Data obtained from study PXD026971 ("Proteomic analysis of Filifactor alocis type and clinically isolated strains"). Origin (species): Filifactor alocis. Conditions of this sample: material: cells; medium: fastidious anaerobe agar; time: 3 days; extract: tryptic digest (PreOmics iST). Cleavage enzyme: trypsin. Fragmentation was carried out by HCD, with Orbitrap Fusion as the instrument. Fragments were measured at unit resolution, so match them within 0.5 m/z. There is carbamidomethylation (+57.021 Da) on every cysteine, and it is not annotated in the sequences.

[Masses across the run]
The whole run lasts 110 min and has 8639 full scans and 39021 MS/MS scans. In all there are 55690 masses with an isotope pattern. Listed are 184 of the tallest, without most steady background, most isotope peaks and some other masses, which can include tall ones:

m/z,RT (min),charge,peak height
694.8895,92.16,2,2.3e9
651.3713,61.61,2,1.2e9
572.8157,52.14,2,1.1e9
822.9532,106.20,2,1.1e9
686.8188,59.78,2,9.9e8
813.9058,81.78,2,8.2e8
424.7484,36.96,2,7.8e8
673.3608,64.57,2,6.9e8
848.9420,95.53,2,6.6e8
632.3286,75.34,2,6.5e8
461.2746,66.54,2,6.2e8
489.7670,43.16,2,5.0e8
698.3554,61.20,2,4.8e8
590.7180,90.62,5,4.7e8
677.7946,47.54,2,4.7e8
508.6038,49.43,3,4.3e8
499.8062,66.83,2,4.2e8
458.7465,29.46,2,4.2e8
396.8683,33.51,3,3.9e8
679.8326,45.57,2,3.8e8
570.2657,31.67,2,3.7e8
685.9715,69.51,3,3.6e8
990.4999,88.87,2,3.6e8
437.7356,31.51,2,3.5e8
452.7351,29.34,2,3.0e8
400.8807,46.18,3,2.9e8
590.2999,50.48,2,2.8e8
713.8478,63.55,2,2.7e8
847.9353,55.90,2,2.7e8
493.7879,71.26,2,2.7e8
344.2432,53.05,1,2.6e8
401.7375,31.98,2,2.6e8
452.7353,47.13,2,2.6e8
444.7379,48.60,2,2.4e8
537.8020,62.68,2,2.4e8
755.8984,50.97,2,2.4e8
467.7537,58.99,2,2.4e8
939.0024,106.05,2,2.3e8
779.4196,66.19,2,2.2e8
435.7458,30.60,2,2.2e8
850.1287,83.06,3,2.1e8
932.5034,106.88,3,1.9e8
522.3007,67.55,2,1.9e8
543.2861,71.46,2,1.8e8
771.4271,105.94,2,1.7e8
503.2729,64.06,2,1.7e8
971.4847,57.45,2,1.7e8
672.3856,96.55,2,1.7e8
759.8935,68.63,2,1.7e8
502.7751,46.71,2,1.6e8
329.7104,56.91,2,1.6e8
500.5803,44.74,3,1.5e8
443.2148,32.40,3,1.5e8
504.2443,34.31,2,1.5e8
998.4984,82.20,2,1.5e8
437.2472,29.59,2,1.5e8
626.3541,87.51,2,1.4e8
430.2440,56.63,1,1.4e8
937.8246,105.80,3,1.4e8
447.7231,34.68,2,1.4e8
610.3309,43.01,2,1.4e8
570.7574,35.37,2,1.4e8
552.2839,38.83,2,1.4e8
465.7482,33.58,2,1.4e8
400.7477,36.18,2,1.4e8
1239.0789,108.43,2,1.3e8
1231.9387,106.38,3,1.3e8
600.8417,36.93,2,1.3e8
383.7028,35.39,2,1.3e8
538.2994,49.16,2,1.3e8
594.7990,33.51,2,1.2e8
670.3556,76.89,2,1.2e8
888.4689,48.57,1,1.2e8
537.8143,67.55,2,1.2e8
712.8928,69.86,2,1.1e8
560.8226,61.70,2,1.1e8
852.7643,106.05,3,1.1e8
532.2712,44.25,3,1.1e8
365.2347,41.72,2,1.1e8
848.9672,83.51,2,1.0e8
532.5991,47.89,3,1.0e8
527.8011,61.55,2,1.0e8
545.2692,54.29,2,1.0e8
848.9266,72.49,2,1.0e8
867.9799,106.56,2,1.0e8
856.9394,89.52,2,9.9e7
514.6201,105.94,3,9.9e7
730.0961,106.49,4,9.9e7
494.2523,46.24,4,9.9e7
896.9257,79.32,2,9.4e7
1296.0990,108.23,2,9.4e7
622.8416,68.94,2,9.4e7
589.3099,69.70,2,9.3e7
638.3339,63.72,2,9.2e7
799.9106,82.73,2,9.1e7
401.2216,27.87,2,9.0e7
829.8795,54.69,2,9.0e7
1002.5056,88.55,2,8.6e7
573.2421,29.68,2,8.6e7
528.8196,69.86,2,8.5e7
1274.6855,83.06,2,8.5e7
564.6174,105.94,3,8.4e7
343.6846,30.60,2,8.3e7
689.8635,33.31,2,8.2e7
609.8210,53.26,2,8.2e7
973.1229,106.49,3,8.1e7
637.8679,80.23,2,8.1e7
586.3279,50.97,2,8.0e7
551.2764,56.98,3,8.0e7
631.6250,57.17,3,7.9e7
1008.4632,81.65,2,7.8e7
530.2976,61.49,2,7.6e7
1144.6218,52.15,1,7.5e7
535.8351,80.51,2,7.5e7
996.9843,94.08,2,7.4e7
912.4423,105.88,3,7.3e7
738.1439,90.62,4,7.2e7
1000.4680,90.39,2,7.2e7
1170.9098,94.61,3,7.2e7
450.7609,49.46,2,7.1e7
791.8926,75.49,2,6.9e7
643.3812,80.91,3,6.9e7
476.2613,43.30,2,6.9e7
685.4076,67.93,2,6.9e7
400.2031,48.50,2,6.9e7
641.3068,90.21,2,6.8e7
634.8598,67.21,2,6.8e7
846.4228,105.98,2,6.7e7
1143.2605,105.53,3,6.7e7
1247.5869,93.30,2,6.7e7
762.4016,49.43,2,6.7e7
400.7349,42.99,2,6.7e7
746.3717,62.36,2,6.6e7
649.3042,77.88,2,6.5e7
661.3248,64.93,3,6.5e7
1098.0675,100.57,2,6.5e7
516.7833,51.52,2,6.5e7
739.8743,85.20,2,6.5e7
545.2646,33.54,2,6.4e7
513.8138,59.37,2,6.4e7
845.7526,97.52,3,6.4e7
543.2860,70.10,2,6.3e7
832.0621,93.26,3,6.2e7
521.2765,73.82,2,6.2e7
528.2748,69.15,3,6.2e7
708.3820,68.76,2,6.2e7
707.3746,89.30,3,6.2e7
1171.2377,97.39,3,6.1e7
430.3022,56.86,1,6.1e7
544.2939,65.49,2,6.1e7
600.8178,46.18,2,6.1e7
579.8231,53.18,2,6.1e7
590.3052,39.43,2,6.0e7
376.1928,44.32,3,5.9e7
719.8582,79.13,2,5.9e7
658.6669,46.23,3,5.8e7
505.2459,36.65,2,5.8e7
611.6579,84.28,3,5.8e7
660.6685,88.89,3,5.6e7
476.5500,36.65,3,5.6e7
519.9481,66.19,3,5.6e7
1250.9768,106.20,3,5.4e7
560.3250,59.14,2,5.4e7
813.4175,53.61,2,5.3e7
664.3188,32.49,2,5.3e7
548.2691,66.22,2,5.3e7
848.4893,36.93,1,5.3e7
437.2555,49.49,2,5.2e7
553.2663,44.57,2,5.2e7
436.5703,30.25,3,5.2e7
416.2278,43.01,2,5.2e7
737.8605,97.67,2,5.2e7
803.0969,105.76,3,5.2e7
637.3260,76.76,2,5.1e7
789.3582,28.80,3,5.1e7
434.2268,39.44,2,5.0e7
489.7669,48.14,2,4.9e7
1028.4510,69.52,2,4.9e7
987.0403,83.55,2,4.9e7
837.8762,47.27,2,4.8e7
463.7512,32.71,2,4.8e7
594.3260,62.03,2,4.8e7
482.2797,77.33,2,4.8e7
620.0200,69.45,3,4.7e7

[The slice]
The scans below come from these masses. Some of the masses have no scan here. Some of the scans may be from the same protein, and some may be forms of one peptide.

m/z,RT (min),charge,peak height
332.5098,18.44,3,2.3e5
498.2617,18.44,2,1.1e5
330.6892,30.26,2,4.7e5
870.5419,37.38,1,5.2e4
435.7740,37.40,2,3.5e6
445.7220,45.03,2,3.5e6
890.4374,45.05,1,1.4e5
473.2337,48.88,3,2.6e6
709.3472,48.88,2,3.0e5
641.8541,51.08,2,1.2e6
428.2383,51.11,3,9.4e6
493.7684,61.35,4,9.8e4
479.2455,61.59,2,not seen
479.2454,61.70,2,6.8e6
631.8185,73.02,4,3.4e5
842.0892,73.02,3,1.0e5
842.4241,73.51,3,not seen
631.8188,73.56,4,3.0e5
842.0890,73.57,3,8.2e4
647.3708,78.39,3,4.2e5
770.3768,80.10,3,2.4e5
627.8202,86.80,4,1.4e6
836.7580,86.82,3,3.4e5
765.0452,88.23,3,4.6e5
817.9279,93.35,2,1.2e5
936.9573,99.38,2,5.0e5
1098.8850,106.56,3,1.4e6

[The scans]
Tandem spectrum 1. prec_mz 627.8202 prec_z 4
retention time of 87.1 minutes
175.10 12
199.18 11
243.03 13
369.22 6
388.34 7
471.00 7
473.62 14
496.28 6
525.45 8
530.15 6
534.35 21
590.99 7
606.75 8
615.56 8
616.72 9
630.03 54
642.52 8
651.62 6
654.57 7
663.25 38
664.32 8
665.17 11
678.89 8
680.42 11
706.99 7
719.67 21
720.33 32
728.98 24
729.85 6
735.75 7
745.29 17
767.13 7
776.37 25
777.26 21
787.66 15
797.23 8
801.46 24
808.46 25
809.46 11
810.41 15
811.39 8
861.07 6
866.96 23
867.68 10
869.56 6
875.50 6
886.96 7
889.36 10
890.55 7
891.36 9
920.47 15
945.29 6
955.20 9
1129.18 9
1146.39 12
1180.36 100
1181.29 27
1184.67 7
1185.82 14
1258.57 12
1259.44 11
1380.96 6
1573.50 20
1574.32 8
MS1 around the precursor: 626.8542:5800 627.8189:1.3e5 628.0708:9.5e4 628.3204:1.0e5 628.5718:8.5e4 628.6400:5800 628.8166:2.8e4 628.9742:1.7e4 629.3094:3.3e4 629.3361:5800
Best match: SGDHVALGHALAEPTYLLEEMVR
Conf.: 0.99
Interpreted peaks:
* 175.10 = y(1)
* 534.35 = y(4)
* 663.25 = y(5)
* 776.37 = y(6)
* 889.36 = y(7)
* 199.18 = b(4)^2
* 496.28 = b(5)
* 680.42 = b(7)
* 945.29 = b(10)
* 1258.57 = b(13)
* 630.03 = b(13)^2
* 728.98 = b(15)^2
* 810.41 = b(16)^2
* 866.96 = b(17)^2
* 801.46 = b(16)-18^2
* 664.32 = y(5) iso1
* 890.55 = y(7) iso1
* 1259.44 = b(13) iso1

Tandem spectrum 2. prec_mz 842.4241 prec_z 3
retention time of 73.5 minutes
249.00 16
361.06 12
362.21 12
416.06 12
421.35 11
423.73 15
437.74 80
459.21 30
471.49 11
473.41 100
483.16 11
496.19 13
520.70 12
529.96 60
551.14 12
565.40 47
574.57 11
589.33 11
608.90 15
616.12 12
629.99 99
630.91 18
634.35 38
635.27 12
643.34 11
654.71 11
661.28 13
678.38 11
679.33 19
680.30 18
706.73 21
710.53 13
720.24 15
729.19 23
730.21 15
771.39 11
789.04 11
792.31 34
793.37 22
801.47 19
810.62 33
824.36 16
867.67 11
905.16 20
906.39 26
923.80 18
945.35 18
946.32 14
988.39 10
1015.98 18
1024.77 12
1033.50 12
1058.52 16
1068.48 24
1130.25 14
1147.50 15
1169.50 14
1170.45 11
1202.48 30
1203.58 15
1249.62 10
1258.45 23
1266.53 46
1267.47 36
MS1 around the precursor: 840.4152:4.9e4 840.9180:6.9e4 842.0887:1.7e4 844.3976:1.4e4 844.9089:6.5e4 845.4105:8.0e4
Best match: SGDHVALGHALAEPTYLLEEM[Oxidation]VR at M+1
Conf.: 0.99
Interpreted peaks:
* 679.33 = y(5)
* 792.31 = y(6)
* 1068.48 = y(8)
* 1169.50 = y(9)
* 1266.53 = y(10)
* 496.19 = b(5)
* 437.74 = b(9)^2
* 945.35 = b(10)
* 473.41 = b(10)^2
* 1058.52 = b(11)
* 529.96 = b(11)^2
* 565.40 = b(12)^2
* 1258.45 = b(13)
* 629.99 = b(13)^2
* 678.38 = b(14)^2
* 810.62 = b(16)^2
* 988.39 = b(19)^2
* 520.70 = b(11)-18^2
* 801.47 = b(16)-18^2
* 793.37 = y(6) iso1
* 1170.45 = y(9) iso1
* 1267.47 = y(10) iso1

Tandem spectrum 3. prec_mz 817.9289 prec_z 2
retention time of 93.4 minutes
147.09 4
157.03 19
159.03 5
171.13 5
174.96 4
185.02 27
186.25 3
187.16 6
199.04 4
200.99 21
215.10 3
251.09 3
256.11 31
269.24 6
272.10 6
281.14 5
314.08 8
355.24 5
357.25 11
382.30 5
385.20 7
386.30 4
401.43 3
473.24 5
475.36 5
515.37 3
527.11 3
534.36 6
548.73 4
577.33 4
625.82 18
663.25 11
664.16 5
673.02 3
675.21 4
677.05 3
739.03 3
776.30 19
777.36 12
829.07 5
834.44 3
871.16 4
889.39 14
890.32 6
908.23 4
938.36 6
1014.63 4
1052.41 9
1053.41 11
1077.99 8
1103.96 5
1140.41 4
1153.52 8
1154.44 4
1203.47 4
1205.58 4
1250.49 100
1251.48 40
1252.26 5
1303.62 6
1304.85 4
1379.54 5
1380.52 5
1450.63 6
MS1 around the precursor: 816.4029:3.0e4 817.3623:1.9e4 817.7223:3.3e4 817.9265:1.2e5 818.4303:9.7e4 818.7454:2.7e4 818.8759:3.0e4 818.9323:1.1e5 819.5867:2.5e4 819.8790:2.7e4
Relative to scan 1, the neutral mass is about 873.41 Da lighter. The peaks in common include scan 1's y(1), y(5), y(6) and y(7). Shifted by that mass: scan 1's b(13) to 385.20 (b(4) here).
Best match: ALAEPTYLLEEMVR
Conf.: 0.99
Interpreted peaks:
* 174.96 = y(1)
* 663.25 = y(5)
* 776.30 = y(6)
* 889.39 = y(7)
* 1052.41 = y(8)
* 1153.52 = y(9)
* 577.33 = y(9)^2
* 1250.49 = y(10)
* 625.82 = y(10)^2
* 1379.54 = y(11)
* 1450.63 = y(12)
* 185.02 = b(2)
* 256.11 = b(3)
* 385.20 = b(4)
* 357.25 = a(4)
* 157.03 = a(2) or y(1)-18
* 664.16 = y(5) iso1
* 890.32 = y(7) iso1
* 1154.44 = y(9) iso1
* 1251.48 = y(10) iso1
* 1380.52 = y(11) iso1

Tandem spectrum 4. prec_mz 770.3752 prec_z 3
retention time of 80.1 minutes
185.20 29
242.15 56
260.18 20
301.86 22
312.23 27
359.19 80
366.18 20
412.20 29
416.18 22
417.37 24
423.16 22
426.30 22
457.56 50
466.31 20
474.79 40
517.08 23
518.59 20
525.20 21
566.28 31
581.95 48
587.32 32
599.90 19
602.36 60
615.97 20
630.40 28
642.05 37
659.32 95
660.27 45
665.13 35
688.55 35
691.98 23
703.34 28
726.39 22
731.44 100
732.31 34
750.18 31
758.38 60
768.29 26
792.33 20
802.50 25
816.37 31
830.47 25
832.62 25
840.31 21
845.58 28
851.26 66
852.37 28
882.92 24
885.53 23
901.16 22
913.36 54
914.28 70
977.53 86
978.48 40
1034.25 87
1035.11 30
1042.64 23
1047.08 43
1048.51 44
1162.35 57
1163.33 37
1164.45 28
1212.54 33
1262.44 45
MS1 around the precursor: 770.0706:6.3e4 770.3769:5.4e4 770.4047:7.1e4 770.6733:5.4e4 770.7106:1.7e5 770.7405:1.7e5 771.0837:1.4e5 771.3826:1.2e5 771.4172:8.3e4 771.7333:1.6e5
Best match: TYREDWPVDVAM[Oxidation]VTLSAPDK
Conf.: 0.99
Interpreted peaks:
* 359.19 = y(3)
* 517.08 = y(5)
* 630.40 = y(6)
* 731.44 = y(7)
* 366.18 = y(7)^2
* 830.47 = y(8)
* 977.53 = y(9)
* 1048.51 = y(10)
* 525.20 = y(10)^2
* 1262.44 = y(12)
* 665.13 = b(5)
* 851.26 = b(6)
* 426.30 = b(6)^2
* 474.79 = b(7)^2
* 1162.35 = b(9)
* 581.95 = b(9)^2
* 840.31 = b(14)^2
* 412.20 = y(4)-18
* 732.31 = y(7) iso1
* 852.37 = b(6) iso1
* 978.48 = y(9) iso1
* 1163.33 = b(9) iso1

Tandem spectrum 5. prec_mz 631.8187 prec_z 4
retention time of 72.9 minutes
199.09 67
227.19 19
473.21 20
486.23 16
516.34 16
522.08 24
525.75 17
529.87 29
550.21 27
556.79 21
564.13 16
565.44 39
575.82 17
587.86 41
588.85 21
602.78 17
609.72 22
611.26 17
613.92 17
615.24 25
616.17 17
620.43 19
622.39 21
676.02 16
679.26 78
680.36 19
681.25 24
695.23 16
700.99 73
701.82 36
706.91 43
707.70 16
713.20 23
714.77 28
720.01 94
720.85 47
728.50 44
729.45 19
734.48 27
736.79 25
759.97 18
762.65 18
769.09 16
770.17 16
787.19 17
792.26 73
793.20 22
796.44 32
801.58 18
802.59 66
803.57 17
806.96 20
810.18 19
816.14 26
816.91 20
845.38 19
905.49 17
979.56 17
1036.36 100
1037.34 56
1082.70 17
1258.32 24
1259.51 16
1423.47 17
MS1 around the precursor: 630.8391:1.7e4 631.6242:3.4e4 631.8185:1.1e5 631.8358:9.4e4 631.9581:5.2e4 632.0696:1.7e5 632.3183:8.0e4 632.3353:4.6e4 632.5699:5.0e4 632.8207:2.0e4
Relative to scan 1, this peptide measures about 15.99 Da heavier. The peaks in common include that scan's b(4)^2, b(15)^2 and b(16)^2. Moved by the same mass: scan 1's y(4) to 550.21, y(5) to 679.26, y(6) to 792.26, y(7) to 905.49.
Best match: SGDHVALGHALAEPTYLLEEM[Oxidation]VR
Conf.: 0.99
Interpreted peaks:
* 550.21 = y(4)
* 679.26 = y(5)
* 792.26 = y(6)
* 905.49 = y(7)
* 979.56 = y(17)^2
* 199.09 = b(4)^2
* 473.21 = b(10)^2
* 529.87 = b(11)^2
* 565.44 = b(12)^2
* 728.50 = b(15)^2
* 810.18 = b(16)^2
* 720.01 = b(15)-18^2
* 801.58 = b(16)-18^2
* 793.20 = y(6) iso1

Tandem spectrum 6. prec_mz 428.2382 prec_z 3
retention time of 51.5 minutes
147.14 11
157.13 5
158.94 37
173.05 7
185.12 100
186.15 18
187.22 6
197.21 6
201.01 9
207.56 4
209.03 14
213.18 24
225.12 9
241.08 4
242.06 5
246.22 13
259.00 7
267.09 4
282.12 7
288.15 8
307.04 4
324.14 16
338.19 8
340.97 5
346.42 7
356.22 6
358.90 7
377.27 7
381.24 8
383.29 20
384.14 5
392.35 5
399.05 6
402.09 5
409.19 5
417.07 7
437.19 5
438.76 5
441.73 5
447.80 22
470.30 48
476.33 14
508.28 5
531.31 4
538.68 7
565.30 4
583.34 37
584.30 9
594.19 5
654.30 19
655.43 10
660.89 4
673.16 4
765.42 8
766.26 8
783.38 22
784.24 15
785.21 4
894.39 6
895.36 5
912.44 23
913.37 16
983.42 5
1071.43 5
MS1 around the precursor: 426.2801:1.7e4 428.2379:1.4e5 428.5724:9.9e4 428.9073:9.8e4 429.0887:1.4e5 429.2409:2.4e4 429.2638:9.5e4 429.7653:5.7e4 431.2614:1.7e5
Best match: LVSAEEALSHVK
Conf.: 0.99
Interpreted peaks:
* 147.14 = y(1)
* 246.22 = y(2)
* 383.29 = y(3)
* 470.30 = y(4)
* 583.34 = y(5)
* 654.30 = y(6)
* 783.38 = y(7)
* 392.35 = y(7)^2
* 912.44 = y(8)
* 213.18 = b(2)
* 565.30 = y(5)-18
* 765.42 = y(7)-18
* 447.80 = y(8)-18^2
* 282.12 = b(3)-18
* 441.73 = b(9)-18^2
* 185.12 = a(2)
* 384.14 = y(3) iso1
* 584.30 = y(5) iso1
* 655.43 = y(6) iso1
* 913.37 = y(8) iso1

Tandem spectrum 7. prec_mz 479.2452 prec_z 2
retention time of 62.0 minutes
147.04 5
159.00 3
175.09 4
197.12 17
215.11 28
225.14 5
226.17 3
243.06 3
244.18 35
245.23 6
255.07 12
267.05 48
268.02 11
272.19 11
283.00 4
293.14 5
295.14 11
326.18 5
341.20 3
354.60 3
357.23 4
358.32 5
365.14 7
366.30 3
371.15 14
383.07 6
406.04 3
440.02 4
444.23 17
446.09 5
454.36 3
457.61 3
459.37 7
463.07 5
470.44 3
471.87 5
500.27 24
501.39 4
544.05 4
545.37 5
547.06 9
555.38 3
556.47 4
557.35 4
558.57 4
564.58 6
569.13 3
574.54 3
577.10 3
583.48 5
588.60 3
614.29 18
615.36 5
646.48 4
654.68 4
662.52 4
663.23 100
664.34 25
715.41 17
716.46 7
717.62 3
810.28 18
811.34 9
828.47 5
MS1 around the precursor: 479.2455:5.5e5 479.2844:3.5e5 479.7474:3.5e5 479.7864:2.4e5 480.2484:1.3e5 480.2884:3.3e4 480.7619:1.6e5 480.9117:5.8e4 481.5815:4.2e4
Best match: FFYEVPR
Conf.: 0.99
Interpreted peaks:
* 175.09 = y(1)
* 272.19 = y(2)
* 371.15 = y(3)
* 500.27 = y(4)
* 663.23 = y(5)
* 810.28 = y(6)
* 295.14 = b(2)
* 255.07 = y(2)-17
* 569.13 = b(4)-18
* 267.05 = a(2)
* 501.39 = y(4) iso1
* 664.34 = y(5) iso1
* 811.34 = y(6) iso1

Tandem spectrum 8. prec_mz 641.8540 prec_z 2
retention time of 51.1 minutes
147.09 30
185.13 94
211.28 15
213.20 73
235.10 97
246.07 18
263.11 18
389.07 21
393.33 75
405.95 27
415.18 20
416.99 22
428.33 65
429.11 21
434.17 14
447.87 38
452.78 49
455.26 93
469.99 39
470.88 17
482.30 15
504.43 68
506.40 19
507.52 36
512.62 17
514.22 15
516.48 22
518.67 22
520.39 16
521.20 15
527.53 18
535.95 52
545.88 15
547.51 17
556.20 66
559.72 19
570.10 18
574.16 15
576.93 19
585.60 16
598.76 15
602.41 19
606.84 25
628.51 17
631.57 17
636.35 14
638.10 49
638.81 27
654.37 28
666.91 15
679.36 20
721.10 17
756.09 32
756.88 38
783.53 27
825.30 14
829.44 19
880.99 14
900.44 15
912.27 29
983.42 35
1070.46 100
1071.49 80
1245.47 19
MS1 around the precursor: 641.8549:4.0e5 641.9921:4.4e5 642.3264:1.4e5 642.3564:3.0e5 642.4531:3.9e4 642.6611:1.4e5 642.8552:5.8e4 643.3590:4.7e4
Same neutral mass as scan 6, at another charge and at about the same time. Shared peaks include scan 6's b(2), y(1), y(2), y(4), y(6), y(7) and y(8).
Best match: LVSAEEALSHVK
Conf.: 0.99
Interpreted peaks:
* 147.09 = y(1)
* 246.07 = y(2)
* 469.99 = y(4)
* 654.37 = y(6)
* 783.53 = y(7)
* 912.27 = y(8)
* 983.42 = y(9)
* 1070.46 = y(10)
* 535.95 = y(10)^2
* 585.60 = y(11)^2
* 213.20 = b(2)
* 900.44 = b(9)
* 636.35 = y(6)-18
* 482.30 = b(5)-18
* 185.13 = a(2)
* 1071.49 = y(10) iso1

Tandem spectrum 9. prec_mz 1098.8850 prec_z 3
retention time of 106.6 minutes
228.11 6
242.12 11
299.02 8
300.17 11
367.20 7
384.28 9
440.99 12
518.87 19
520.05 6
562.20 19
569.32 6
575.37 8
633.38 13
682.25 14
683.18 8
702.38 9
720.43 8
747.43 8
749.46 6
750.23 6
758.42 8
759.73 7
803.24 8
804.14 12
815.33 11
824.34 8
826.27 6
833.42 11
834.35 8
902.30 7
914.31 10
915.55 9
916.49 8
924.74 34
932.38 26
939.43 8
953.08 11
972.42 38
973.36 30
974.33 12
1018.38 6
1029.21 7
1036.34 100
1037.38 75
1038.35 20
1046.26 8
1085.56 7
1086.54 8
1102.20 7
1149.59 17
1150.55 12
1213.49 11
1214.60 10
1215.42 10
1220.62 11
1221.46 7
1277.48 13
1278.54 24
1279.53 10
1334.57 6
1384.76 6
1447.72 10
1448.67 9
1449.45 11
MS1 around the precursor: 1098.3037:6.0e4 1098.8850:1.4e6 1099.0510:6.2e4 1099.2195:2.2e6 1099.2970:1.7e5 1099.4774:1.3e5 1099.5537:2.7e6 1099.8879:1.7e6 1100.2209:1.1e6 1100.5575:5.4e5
Best match: IGEYVASLVNDGDCLQLGIGAIPDAALQFM[Oxidation]K
Conf.: 0.99
Interpreted peaks:
* 440.99 = y(3)
* 569.32 = y(4)
* 682.25 = y(5)
* 824.34 = y(7)
* 939.43 = y(8)
* 1036.34 = y(9)
* 518.87 = y(9)^2
* 1149.59 = y(10)
* 575.37 = y(10)^2
* 1220.62 = y(11)
* 1277.48 = y(12)
* 1447.72 = y(14)
* 300.17 = b(3)
* 562.20 = b(5)
* 633.38 = b(6)
* 720.43 = b(7)
* 833.42 = b(8)
* 932.38 = b(9)
* 804.14 = b(15)^2
* 924.74 = b(17)^2
* 953.08 = b(18)^2
* 972.42 = y(18)-18^2
* 702.38 = b(7)-18
* 815.33 = b(8)-18
* 914.31 = b(9)-18
* 683.18 = y(5) iso1
* 1037.38 = y(9) iso1
* 1150.55 = y(10) iso1
* 1221.46 = y(11) iso1
* 1448.67 = y(14) iso1

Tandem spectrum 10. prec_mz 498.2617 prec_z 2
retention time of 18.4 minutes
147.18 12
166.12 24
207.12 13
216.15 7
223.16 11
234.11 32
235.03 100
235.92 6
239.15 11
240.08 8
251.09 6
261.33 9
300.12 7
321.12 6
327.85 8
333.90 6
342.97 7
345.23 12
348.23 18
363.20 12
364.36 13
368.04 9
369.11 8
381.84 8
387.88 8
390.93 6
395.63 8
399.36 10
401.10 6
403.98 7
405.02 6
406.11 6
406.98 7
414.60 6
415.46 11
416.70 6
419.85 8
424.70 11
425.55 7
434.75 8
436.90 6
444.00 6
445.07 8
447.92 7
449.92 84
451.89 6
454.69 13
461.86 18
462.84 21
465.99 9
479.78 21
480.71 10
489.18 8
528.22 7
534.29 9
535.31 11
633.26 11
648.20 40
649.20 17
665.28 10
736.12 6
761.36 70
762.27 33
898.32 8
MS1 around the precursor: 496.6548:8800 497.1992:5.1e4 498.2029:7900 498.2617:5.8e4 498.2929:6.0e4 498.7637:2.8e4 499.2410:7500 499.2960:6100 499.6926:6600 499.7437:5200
Best match: PHIGEVESK
Conf.: 0.99
Interpreted peaks:
* 147.18 = y(1)
* 234.11 = y(2)
* 363.20 = y(3)
* 648.20 = y(6)
* 761.36 = y(7)
* 898.32 = y(8)
* 449.92 = y(8)^2
* 235.03 = b(2)
* 348.23 = b(3)
* 534.29 = b(5)
* 633.26 = b(6)
* 216.15 = y(2)-18
* 207.12 = a(2)
* 489.18 = prec-18^2
* 649.20 = y(6) iso1

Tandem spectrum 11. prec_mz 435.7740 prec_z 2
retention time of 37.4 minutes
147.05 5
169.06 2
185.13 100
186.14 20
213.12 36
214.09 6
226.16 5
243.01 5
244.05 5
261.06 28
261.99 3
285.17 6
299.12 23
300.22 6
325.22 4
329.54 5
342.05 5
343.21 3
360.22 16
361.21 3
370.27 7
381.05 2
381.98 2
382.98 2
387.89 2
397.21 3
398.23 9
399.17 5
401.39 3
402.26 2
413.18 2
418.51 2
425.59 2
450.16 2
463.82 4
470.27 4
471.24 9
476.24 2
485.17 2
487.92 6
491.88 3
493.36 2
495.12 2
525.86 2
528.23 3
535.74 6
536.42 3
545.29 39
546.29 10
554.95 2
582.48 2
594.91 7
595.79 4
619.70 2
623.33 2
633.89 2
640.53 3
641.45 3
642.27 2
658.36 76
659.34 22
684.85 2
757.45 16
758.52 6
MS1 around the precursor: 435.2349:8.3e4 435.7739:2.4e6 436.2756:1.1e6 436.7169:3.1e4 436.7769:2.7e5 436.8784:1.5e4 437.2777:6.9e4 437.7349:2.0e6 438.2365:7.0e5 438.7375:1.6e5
Best match: IVIGQVNK
Conf.: 0.99
Interpreted peaks:
* 147.05 = y(1)
* 261.06 = y(2)
* 360.22 = y(3)
* 545.29 = y(5)
* 658.36 = y(6)
* 757.45 = y(7)
* 213.12 = b(2)
* 470.27 = y(4)-18
* 471.24 = y(4)-17
* 528.23 = y(5)-17
* 185.13 = a(2)
* 361.21 = y(3) iso1
* 546.29 = y(5) iso1
* 659.34 = y(6) iso1
* 758.52 = y(7) iso1

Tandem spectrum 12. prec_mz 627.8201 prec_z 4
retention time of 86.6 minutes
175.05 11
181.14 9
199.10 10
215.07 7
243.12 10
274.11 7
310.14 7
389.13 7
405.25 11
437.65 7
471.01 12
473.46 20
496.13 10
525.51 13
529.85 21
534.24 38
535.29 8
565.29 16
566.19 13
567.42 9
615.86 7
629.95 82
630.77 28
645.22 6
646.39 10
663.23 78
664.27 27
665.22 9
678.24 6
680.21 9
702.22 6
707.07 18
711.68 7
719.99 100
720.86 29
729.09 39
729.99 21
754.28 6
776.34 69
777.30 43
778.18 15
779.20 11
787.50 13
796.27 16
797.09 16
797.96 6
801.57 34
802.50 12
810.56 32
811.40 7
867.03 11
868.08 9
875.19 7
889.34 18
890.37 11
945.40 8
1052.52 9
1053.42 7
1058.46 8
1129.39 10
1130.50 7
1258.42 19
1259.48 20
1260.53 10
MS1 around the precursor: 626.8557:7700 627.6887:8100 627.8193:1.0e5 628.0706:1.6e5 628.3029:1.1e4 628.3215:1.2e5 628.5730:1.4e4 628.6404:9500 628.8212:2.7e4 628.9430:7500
The same precursor as scan 1 and at about the same time. The peaks in common include that scan's b(15)^2, b(16)^2, b(17)^2, y(1), y(4), y(5), y(6) and y(7).
Best match: SGDHVALGHALAEPTYLLEEMVR
Conf.: 0.99
Interpreted peaks:
* 175.05 = y(1)
* 274.11 = y(2)
* 405.25 = y(3)
* 534.24 = y(4)
* 663.23 = y(5)
* 776.34 = y(6)
* 389.13 = y(6)^2
* 889.34 = y(7)
* 1052.52 = y(8)
* 199.10 = b(4)^2
* 496.13 = b(5)
* 680.21 = b(7)
* 437.65 = b(9)^2
* 945.40 = b(10)
* 473.46 = b(10)^2
* 1058.46 = b(11)
* 529.85 = b(11)^2
* 1129.39 = b(12)
* 565.29 = b(12)^2
* 1258.42 = b(13)
* 629.95 = b(13)^2
* 678.24 = b(14)^2
* 729.09 = b(15)^2
* 810.56 = b(16)^2
* 867.03 = b(17)^2
* 702.22 = b(20)^3
* 645.22 = y(5)-18
* 719.99 = b(15)-18^2
* 801.57 = b(16)-18^2
* 535.29 = y(4) iso1
* 664.27 = y(5) iso1
* 777.30 = y(6) iso1
* 890.37 = y(7) iso1
* 1053.42 = y(8) iso1
* 1130.50 = b(12) iso1

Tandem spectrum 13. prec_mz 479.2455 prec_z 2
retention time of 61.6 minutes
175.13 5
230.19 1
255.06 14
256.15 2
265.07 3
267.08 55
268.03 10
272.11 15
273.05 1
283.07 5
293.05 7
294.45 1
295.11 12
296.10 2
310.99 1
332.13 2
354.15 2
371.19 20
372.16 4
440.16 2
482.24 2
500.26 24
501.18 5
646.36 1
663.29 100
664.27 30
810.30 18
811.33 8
The same precursor as scan 7 and at about the same time. Shared peaks include scan 7's b(2), y(1), y(2), y(3), y(4), y(5) and y(6).
Best match: FFYEVPR
Conf.: 0.99
Interpreted peaks:
* 175.13 = y(1)
* 272.11 = y(2)
* 371.19 = y(3)
* 500.26 = y(4)
* 663.29 = y(5)
* 810.30 = y(6)
* 295.11 = b(2)
* 255.06 = y(2)-17
* 354.15 = y(3)-17
* 482.24 = y(4)-18
* 440.16 = b(3)-18
* 267.08 = a(2)
* 372.16 = y(3) iso1
* 501.18 = y(4) iso1
* 664.27 = y(5) iso1
* 811.33 = y(6) iso1

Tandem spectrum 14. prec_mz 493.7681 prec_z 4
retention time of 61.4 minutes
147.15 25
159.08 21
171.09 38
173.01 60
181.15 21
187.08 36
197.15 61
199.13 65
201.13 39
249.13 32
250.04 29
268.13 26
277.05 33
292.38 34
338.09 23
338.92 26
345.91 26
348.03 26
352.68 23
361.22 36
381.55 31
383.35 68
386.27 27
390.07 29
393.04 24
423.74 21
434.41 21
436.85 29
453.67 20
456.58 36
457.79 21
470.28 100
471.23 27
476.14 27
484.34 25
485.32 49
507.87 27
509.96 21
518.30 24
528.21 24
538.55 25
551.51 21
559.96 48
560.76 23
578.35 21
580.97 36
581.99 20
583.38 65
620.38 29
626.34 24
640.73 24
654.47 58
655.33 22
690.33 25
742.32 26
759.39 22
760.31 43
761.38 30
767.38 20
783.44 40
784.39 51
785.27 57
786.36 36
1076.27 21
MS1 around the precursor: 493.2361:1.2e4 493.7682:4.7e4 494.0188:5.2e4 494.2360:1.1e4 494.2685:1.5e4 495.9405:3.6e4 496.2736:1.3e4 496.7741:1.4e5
Relative to scan 8, this peptide measures about 689.35 Da heavier. Recurring here: scan 8's y(1), y(4), y(6) and y(7).
Best match: IYQERLVSAEEALSHVK
Conf.: 0.99
Interpreted peaks:
* 147.15 = y(1)
* 383.35 = y(3)
* 470.28 = y(4)
* 583.38 = y(5)
* 292.38 = y(5)^2
* 654.47 = y(6)
* 783.44 = y(7)
* 456.58 = y(8)^2
* 784.39 = y(14)^2
* 620.38 = y(16)^3
* 277.05 = b(2)
* 690.33 = b(5)
* 345.91 = b(5)^2
* 249.13 = a(2)
* 471.23 = y(4) iso1
* 655.33 = y(6) iso1

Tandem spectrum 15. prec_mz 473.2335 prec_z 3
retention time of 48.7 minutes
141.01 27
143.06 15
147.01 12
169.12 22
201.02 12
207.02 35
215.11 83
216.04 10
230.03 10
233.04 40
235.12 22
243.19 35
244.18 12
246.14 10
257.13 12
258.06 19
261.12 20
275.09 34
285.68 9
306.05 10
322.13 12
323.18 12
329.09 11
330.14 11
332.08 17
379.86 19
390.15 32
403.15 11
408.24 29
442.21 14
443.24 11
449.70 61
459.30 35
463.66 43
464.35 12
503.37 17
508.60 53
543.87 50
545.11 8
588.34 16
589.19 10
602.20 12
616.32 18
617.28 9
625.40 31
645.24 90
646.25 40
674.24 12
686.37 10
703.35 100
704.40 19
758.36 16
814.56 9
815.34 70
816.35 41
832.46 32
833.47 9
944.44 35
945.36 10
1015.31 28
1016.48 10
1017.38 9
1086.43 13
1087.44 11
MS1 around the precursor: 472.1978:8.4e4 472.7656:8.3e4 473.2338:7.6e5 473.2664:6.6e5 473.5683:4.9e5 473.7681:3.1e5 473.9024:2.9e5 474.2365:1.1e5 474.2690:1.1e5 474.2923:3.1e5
Best match: APYAAEGLGEHFR
Conf.: 0.99
Interpreted peaks:
* 322.13 = y(2)
* 459.30 = y(3)
* 588.34 = y(4)
* 645.24 = y(5)
* 758.36 = y(6)
* 379.86 = y(6)^2
* 815.34 = y(7)
* 408.24 = y(7)^2
* 944.44 = y(8)
* 1015.31 = y(9)
* 508.60 = y(9)^2
* 1086.43 = y(10)
* 543.87 = y(10)^2
* 625.40 = y(11)^2
* 674.24 = y(12)^2
* 449.70 = y(12)^3
* 169.12 = b(2)
* 332.08 = b(3)
* 403.15 = b(4)
* 442.21 = y(3)-17
* 141.01 = a(2)
* 646.25 = y(5) iso1
* 816.35 = y(7) iso1
* 945.36 = y(8) iso1
* 1016.48 = y(9) iso1
* 1087.44 = y(10) iso1

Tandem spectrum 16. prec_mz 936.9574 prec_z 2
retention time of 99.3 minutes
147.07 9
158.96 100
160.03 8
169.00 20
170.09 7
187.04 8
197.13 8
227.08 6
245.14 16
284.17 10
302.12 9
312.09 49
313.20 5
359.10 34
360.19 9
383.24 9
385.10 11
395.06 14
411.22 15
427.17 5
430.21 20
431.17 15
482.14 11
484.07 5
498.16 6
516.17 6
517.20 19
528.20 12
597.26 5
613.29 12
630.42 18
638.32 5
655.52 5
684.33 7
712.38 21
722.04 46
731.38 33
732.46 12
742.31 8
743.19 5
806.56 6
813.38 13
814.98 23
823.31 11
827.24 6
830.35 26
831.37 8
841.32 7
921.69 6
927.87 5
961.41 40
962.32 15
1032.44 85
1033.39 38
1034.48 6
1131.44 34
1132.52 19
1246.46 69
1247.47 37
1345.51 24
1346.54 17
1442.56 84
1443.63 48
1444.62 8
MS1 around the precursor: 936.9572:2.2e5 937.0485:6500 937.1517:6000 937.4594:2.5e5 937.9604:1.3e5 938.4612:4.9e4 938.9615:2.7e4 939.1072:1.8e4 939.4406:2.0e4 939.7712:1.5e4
Against scan 4, this peptide measures about 436.20 Da lighter. Recurring here: scan 4's y(3), y(5), y(6), y(7) and y(8).
Best match: EDWPVDVAMVTLSAPDK
Conf.: 0.99
Interpreted peaks:
* 147.07 = y(1)
* 359.10 = y(3)
* 430.21 = y(4)
* 517.20 = y(5)
* 630.42 = y(6)
* 731.38 = y(7)
* 830.35 = y(8)
* 961.41 = y(9)
* 1032.44 = y(10)
* 1131.44 = y(11)
* 1246.46 = y(12)
* 1345.51 = y(13)
* 1442.56 = y(14)
* 722.04 = y(14)^2
* 814.98 = y(15)^2
* 245.14 = b(2)
* 528.20 = b(4)
* 742.31 = b(6)
* 841.32 = b(7)
* 613.29 = y(6)-17
* 227.08 = b(2)-18
* 823.31 = b(7)-18
* 813.38 = a(7) or y(8)-17
* 927.87 = prec-18^2
* 158.96 = imm(W)
* 360.19 = y(3) iso1
* 732.46 = y(7) iso1
* 743.19 = b(6) iso1
* 831.37 = y(8) iso1
* 962.32 = y(9) iso1
* 1033.39 = y(10) iso1
* 1132.52 = y(11) iso1
* 1247.47 = y(12) iso1
* 1346.54 = y(13) iso1

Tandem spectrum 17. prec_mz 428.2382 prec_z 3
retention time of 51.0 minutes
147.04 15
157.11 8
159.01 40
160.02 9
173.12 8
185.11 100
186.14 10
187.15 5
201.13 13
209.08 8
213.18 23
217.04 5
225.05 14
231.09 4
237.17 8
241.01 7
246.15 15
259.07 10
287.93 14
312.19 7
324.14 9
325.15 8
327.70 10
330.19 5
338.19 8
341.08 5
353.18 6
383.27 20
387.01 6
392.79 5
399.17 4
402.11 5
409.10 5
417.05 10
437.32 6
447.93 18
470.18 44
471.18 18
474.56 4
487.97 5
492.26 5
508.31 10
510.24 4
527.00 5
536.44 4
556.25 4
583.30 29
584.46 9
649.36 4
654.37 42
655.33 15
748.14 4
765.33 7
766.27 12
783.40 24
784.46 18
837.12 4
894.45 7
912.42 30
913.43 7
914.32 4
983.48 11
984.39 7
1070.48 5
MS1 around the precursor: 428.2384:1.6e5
Same precursor as scan 6 and at about the same time. Shared peaks include that scan's y(1), y(2), y(3), y(4), y(5), y(6), y(7) and y(8).
Best match: LVSAEEALSHVK
Conf.: 0.99
Interpreted peaks:
* 147.04 = y(1)
* 246.15 = y(2)
* 383.27 = y(3)
* 470.18 = y(4)
* 583.30 = y(5)
* 654.37 = y(6)
* 327.70 = y(6)^2
* 783.40 = y(7)
* 912.42 = y(8)
* 983.48 = y(9)
* 492.26 = y(9)^2
* 1070.48 = y(10)
* 213.18 = b(2)
* 894.45 = y(8)-18
* 447.93 = y(8)-18^2
* 353.18 = b(4)-18
* 510.24 = b(10)-18^2
* 185.11 = a(2)
* 471.18 = y(4) iso1
* 584.46 = y(5) iso1
* 655.33 = y(6) iso1
* 913.43 = y(8) iso1
* 984.39 = y(9) iso1

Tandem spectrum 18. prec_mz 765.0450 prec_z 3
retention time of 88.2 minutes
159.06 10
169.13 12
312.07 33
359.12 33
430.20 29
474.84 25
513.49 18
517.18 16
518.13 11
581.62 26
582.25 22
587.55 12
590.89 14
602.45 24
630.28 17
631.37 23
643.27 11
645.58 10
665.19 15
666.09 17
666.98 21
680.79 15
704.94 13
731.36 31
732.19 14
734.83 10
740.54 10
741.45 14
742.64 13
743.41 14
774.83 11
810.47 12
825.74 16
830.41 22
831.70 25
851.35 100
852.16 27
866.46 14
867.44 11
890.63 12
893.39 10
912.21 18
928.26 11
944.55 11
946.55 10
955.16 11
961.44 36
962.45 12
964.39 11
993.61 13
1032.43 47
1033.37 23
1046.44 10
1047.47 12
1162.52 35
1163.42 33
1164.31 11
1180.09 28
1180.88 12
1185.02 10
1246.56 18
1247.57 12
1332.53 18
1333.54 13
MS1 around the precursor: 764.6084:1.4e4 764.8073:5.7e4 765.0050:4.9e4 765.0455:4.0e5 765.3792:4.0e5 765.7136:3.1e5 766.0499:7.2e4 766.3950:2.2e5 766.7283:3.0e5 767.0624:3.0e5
Against scan 4, this peptide measures about 15.99 Da lighter. The peaks in common include that scan's b(7)^2, b(9), b(9)^2, y(3), y(5), y(6), y(7) and y(8). Moved by the same mass: that scan's y(9) to 961.44, y(10) to 1032.43, y(12) to 1246.56.
Best match: TYREDWPVDVAMVTLSAPDK
Conf.: 0.99
Interpreted peaks:
* 359.12 = y(3)
* 430.20 = y(4)
* 517.18 = y(5)
* 630.28 = y(6)
* 731.36 = y(7)
* 830.41 = y(8)
* 961.44 = y(9)
* 1032.43 = y(10)
* 1246.56 = y(12)
* 665.19 = b(5)
* 851.35 = b(6)
* 474.84 = b(7)^2
* 1047.47 = b(8)
* 1162.52 = b(9)
* 581.62 = b(9)^2
* 631.37 = b(10)^2
* 1332.53 = b(11)
* 666.98 = b(11)^2
* 159.06 = imm(W)
* 852.16 = b(6) iso1
* 962.45 = y(9) iso1
* 1033.37 = y(10) iso1
* 1247.57 = y(12) iso1
* 1333.54 = b(11) iso1

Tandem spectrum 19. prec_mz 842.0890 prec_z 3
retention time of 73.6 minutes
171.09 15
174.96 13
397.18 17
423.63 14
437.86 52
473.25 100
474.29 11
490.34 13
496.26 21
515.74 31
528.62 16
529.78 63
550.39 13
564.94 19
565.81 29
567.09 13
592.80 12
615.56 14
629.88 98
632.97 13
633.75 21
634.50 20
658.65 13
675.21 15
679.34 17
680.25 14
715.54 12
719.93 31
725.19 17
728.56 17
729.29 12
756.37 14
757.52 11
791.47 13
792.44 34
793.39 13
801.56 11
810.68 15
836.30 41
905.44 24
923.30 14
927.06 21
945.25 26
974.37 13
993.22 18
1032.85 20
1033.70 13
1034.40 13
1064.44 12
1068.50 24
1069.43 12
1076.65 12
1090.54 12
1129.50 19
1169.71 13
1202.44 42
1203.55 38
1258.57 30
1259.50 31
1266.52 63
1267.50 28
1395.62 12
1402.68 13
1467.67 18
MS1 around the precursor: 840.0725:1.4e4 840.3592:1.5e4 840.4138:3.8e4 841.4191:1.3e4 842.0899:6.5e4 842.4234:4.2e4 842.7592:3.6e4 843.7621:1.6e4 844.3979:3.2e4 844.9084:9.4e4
Same neutral mass as scan 5, at another charge. The peaks in common include scan 5's b(10)^2, b(11)^2, y(4), y(5), y(6) and y(7).
Best match: SGDHVALGHALAEPTYLLEEM[Oxidation]VR
Conf.: 0.99
Interpreted peaks:
* 174.96 = y(1)
* 550.39 = y(4)
* 679.34 = y(5)
* 792.44 = y(6)
* 905.44 = y(7)
* 1068.50 = y(8)
* 1169.71 = y(9)
* 1266.52 = y(10)
* 633.75 = y(10)^2
* 1395.62 = y(11)
* 1064.44 = y(19)^2
* 397.18 = b(4)
* 496.26 = b(5)
* 567.09 = b(6)
* 437.86 = b(9)^2
* 945.25 = b(10)
* 473.25 = b(10)^2
* 529.78 = b(11)^2
* 1129.50 = b(12)
* 1258.57 = b(13)
* 629.88 = b(13)^2
* 729.29 = b(15)^2
* 810.68 = b(16)^2
* 719.93 = b(15)-18^2
* 801.56 = b(16)-18^2
* 923.30 = y(16)^2 or b(18)^2
* 836.30 = prec-18^3
* 793.39 = y(6) iso1
* 1069.43 = y(8) iso1
* 1267.50 = y(10) iso1

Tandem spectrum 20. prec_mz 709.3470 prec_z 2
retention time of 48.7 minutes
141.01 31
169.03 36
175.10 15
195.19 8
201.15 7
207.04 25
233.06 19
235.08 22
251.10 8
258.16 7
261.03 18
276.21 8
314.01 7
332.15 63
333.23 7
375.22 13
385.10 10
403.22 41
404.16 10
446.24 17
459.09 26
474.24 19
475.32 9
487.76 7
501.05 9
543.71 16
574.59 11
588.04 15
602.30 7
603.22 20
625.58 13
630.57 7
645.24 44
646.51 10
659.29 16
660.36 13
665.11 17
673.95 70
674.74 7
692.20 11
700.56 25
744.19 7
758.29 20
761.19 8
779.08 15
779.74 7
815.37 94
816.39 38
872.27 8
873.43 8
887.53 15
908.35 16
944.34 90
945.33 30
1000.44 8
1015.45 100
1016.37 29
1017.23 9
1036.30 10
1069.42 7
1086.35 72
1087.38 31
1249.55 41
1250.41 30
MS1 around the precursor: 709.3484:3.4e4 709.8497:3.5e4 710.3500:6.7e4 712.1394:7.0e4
The same neutral mass as scan 15, at another charge and at about the same time. The peaks in common include that scan's y(6), y(7), y(8), y(9), y(10), y(10)^2, y(11)^2 and y(12)^2.
Best match: APYAAEGLGEHFR
Conf.: 0.99
Interpreted peaks:
* 175.10 = y(1)
* 459.09 = y(3)
* 645.24 = y(5)
* 758.29 = y(6)
* 815.37 = y(7)
* 944.34 = y(8)
* 1015.45 = y(9)
* 1086.35 = y(10)
* 543.71 = y(10)^2
* 1249.55 = y(11)
* 625.58 = y(11)^2
* 673.95 = y(12)^2
* 169.03 = b(2)
* 332.15 = b(3)
* 403.22 = b(4)
* 474.24 = b(5)
* 603.22 = b(6)
* 1069.42 = y(10)-17
* 314.01 = b(3)-18
* 385.10 = b(4)-18
* 141.01 = a(2)
* 375.22 = a(4)
* 446.24 = a(5)
* 700.56 = prec-18^2
* 404.16 = b(4) iso1
* 816.39 = y(7) iso1
* 945.33 = y(8) iso1
* 1016.37 = y(9) iso1
* 1087.38 = y(10) iso1
* 1250.41 = y(11) iso1

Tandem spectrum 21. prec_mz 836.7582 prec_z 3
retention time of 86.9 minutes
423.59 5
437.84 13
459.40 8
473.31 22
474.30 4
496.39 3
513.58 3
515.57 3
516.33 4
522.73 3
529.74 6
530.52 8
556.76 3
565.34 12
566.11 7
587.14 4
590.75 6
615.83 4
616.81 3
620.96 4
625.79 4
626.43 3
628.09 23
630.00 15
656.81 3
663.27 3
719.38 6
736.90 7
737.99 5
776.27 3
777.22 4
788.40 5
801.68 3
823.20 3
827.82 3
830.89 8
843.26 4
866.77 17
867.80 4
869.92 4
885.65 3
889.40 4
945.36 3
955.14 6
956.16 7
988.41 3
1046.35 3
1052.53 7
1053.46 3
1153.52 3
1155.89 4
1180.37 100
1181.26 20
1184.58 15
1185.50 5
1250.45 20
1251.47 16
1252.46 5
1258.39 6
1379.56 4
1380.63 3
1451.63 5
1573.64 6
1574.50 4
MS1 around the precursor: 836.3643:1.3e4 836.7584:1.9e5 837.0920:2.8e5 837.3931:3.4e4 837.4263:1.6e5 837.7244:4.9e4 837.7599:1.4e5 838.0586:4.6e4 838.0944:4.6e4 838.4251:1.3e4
The same neutral mass as scan 1, in a different charge state and at about the same time. The peaks in common include scan 1's b(10), b(13), b(13)^2, b(17)^2, y(5), y(6) and y(7).
Best match: SGDHVALGHALAEPTYLLEEMVR
Conf.: 0.99
Interpreted peaks:
* 663.27 = y(5)
* 776.27 = y(6)
* 889.40 = y(7)
* 1153.52 = y(9)
* 1250.45 = y(10)
* 1379.56 = y(11)
* 437.84 = b(9)^2
* 945.36 = b(10)
* 473.31 = b(10)^2
* 529.74 = b(11)^2
* 565.34 = b(12)^2
* 1258.39 = b(13)
* 630.00 = b(13)^2
* 866.77 = b(17)^2
* 1251.47 = y(10) iso1
* 1380.63 = y(11) iso1

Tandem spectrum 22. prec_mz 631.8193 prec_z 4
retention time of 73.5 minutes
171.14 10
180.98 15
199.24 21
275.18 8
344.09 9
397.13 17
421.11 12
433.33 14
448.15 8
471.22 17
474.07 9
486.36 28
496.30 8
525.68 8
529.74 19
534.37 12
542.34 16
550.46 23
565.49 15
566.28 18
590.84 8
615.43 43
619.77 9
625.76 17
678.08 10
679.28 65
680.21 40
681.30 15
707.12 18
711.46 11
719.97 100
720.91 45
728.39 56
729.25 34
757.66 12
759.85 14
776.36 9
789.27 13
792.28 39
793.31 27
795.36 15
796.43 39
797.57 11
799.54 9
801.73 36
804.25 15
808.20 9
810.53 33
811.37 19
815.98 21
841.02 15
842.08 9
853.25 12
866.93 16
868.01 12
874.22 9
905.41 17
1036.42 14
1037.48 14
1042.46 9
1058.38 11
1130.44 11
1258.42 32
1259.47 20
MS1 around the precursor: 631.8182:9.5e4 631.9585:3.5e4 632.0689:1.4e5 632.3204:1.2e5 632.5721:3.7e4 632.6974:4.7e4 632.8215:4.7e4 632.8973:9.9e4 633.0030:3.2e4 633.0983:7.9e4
Same precursor as scan 5. Shared peaks include scan 5's b(4)^2, b(11)^2, b(12)^2, b(16)^2, y(5), y(6) and y(7).
Best match: SGDHVALGHALAEPTYLLEEM[Oxidation]VR
Conf.: 0.99
Interpreted peaks:
* 421.11 = y(3)
* 679.28 = y(5)
* 792.28 = y(6)
* 905.41 = y(7)
* 397.13 = b(4)
* 199.24 = b(4)^2
* 496.30 = b(5)
* 874.22 = b(9)
* 1058.38 = b(11)
* 529.74 = b(11)^2
* 565.49 = b(12)^2
* 1258.42 = b(13)
* 486.36 = b(15)^3
* 810.53 = b(16)^2
* 866.93 = b(17)^2
* 719.97 = b(15)-18^2
* 1259.47 = b(13) iso1

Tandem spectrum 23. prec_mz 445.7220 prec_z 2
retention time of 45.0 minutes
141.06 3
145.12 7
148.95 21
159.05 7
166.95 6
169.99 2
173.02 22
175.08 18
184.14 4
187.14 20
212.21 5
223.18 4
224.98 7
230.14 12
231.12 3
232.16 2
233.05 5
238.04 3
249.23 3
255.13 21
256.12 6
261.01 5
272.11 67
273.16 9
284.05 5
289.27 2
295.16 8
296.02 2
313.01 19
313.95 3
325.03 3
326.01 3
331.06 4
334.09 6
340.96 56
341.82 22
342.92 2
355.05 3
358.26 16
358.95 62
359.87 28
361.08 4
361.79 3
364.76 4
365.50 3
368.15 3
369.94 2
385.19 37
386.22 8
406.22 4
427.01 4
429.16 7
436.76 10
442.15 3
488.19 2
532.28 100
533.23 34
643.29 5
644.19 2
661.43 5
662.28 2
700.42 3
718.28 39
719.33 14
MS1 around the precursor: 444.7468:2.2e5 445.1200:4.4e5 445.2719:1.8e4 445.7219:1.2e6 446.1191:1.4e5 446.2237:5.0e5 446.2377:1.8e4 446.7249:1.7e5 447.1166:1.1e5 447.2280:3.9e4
Best match: GDGEFIPR
Conf.: 0.99
Interpreted peaks:
* 175.08 = y(1)
* 272.11 = y(2)
* 385.19 = y(3)
* 532.28 = y(4)
* 718.28 = y(6)
* 173.02 = b(2)
* 230.14 = b(3)
* 358.95 = b(4)
* 255.13 = y(2)-17
* 368.15 = y(3)-17
* 643.29 = y(5)-18
* 700.42 = y(6)-18
* 488.19 = b(5)-18
* 436.76 = prec-18^2
* 386.22 = y(3) iso1
* 533.23 = y(4) iso1
* 719.33 = y(6) iso1

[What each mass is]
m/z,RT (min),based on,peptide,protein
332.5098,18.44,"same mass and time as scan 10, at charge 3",PHIGEVESK,cat
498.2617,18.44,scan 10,PHIGEVESK,cat
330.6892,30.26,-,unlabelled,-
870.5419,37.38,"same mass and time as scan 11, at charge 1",IVIGQVNK,cat
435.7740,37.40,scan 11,IVIGQVNK,cat
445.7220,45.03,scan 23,GDGEFIPR,cat
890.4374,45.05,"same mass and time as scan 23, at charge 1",GDGEFIPR,cat
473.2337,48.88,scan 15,APYAAEGLGEHFR,cat
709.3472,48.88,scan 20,APYAAEGLGEHFR,cat
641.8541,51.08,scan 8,LVSAEEALSHVK,cat
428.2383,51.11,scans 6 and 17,LVSAEEALSHVK,cat
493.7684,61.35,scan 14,IYQERLVSAEEALSHVK,cat
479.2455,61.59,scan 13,FFYEVPR,cat
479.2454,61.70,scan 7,FFYEVPR,cat
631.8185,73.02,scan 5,SGDHVALGHALAEPTYLLEEM[Oxidation]VR,cat
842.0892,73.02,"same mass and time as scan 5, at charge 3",SGDHVALGHALAEPTYLLEEM[Oxidation]VR,cat
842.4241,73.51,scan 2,SGDHVALGHALAEPTYLLEEM[Oxidation]VR at M+1,cat
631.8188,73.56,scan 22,SGDHVALGHALAEPTYLLEEM[Oxidation]VR,cat
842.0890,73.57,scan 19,SGDHVALGHALAEPTYLLEEM[Oxidation]VR,cat
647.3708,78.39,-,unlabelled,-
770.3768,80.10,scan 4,TYREDWPVDVAM[Oxidation]VTLSAPDK,cat
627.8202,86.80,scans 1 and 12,SGDHVALGHALAEPTYLLEEMVR,cat
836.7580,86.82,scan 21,SGDHVALGHALAEPTYLLEEMVR,cat
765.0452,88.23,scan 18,TYREDWPVDVAMVTLSAPDK,cat
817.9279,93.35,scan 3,ALAEPTYLLEEMVR,cat
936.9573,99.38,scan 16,EDWPVDVAMVTLSAPDK,cat
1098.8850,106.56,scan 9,IGEYVASLVNDGDCLQLGIGAIPDAALQFM[Oxidation]K,cat

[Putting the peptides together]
- Scans 1, 2, 3, 4, 5, 6, 7, 8, 9, 10, 11, 12, 13, 14, 15, 16, 17, 18, 19, 20, 21, 22 and 23: 12 peptides of 4-hydroxybutyrate coenzyme A transferase (cat, D6GQD7). These scans cover residues 6-45, 63-75, 92-126, 148-155 and 187-226 of its 435 residues.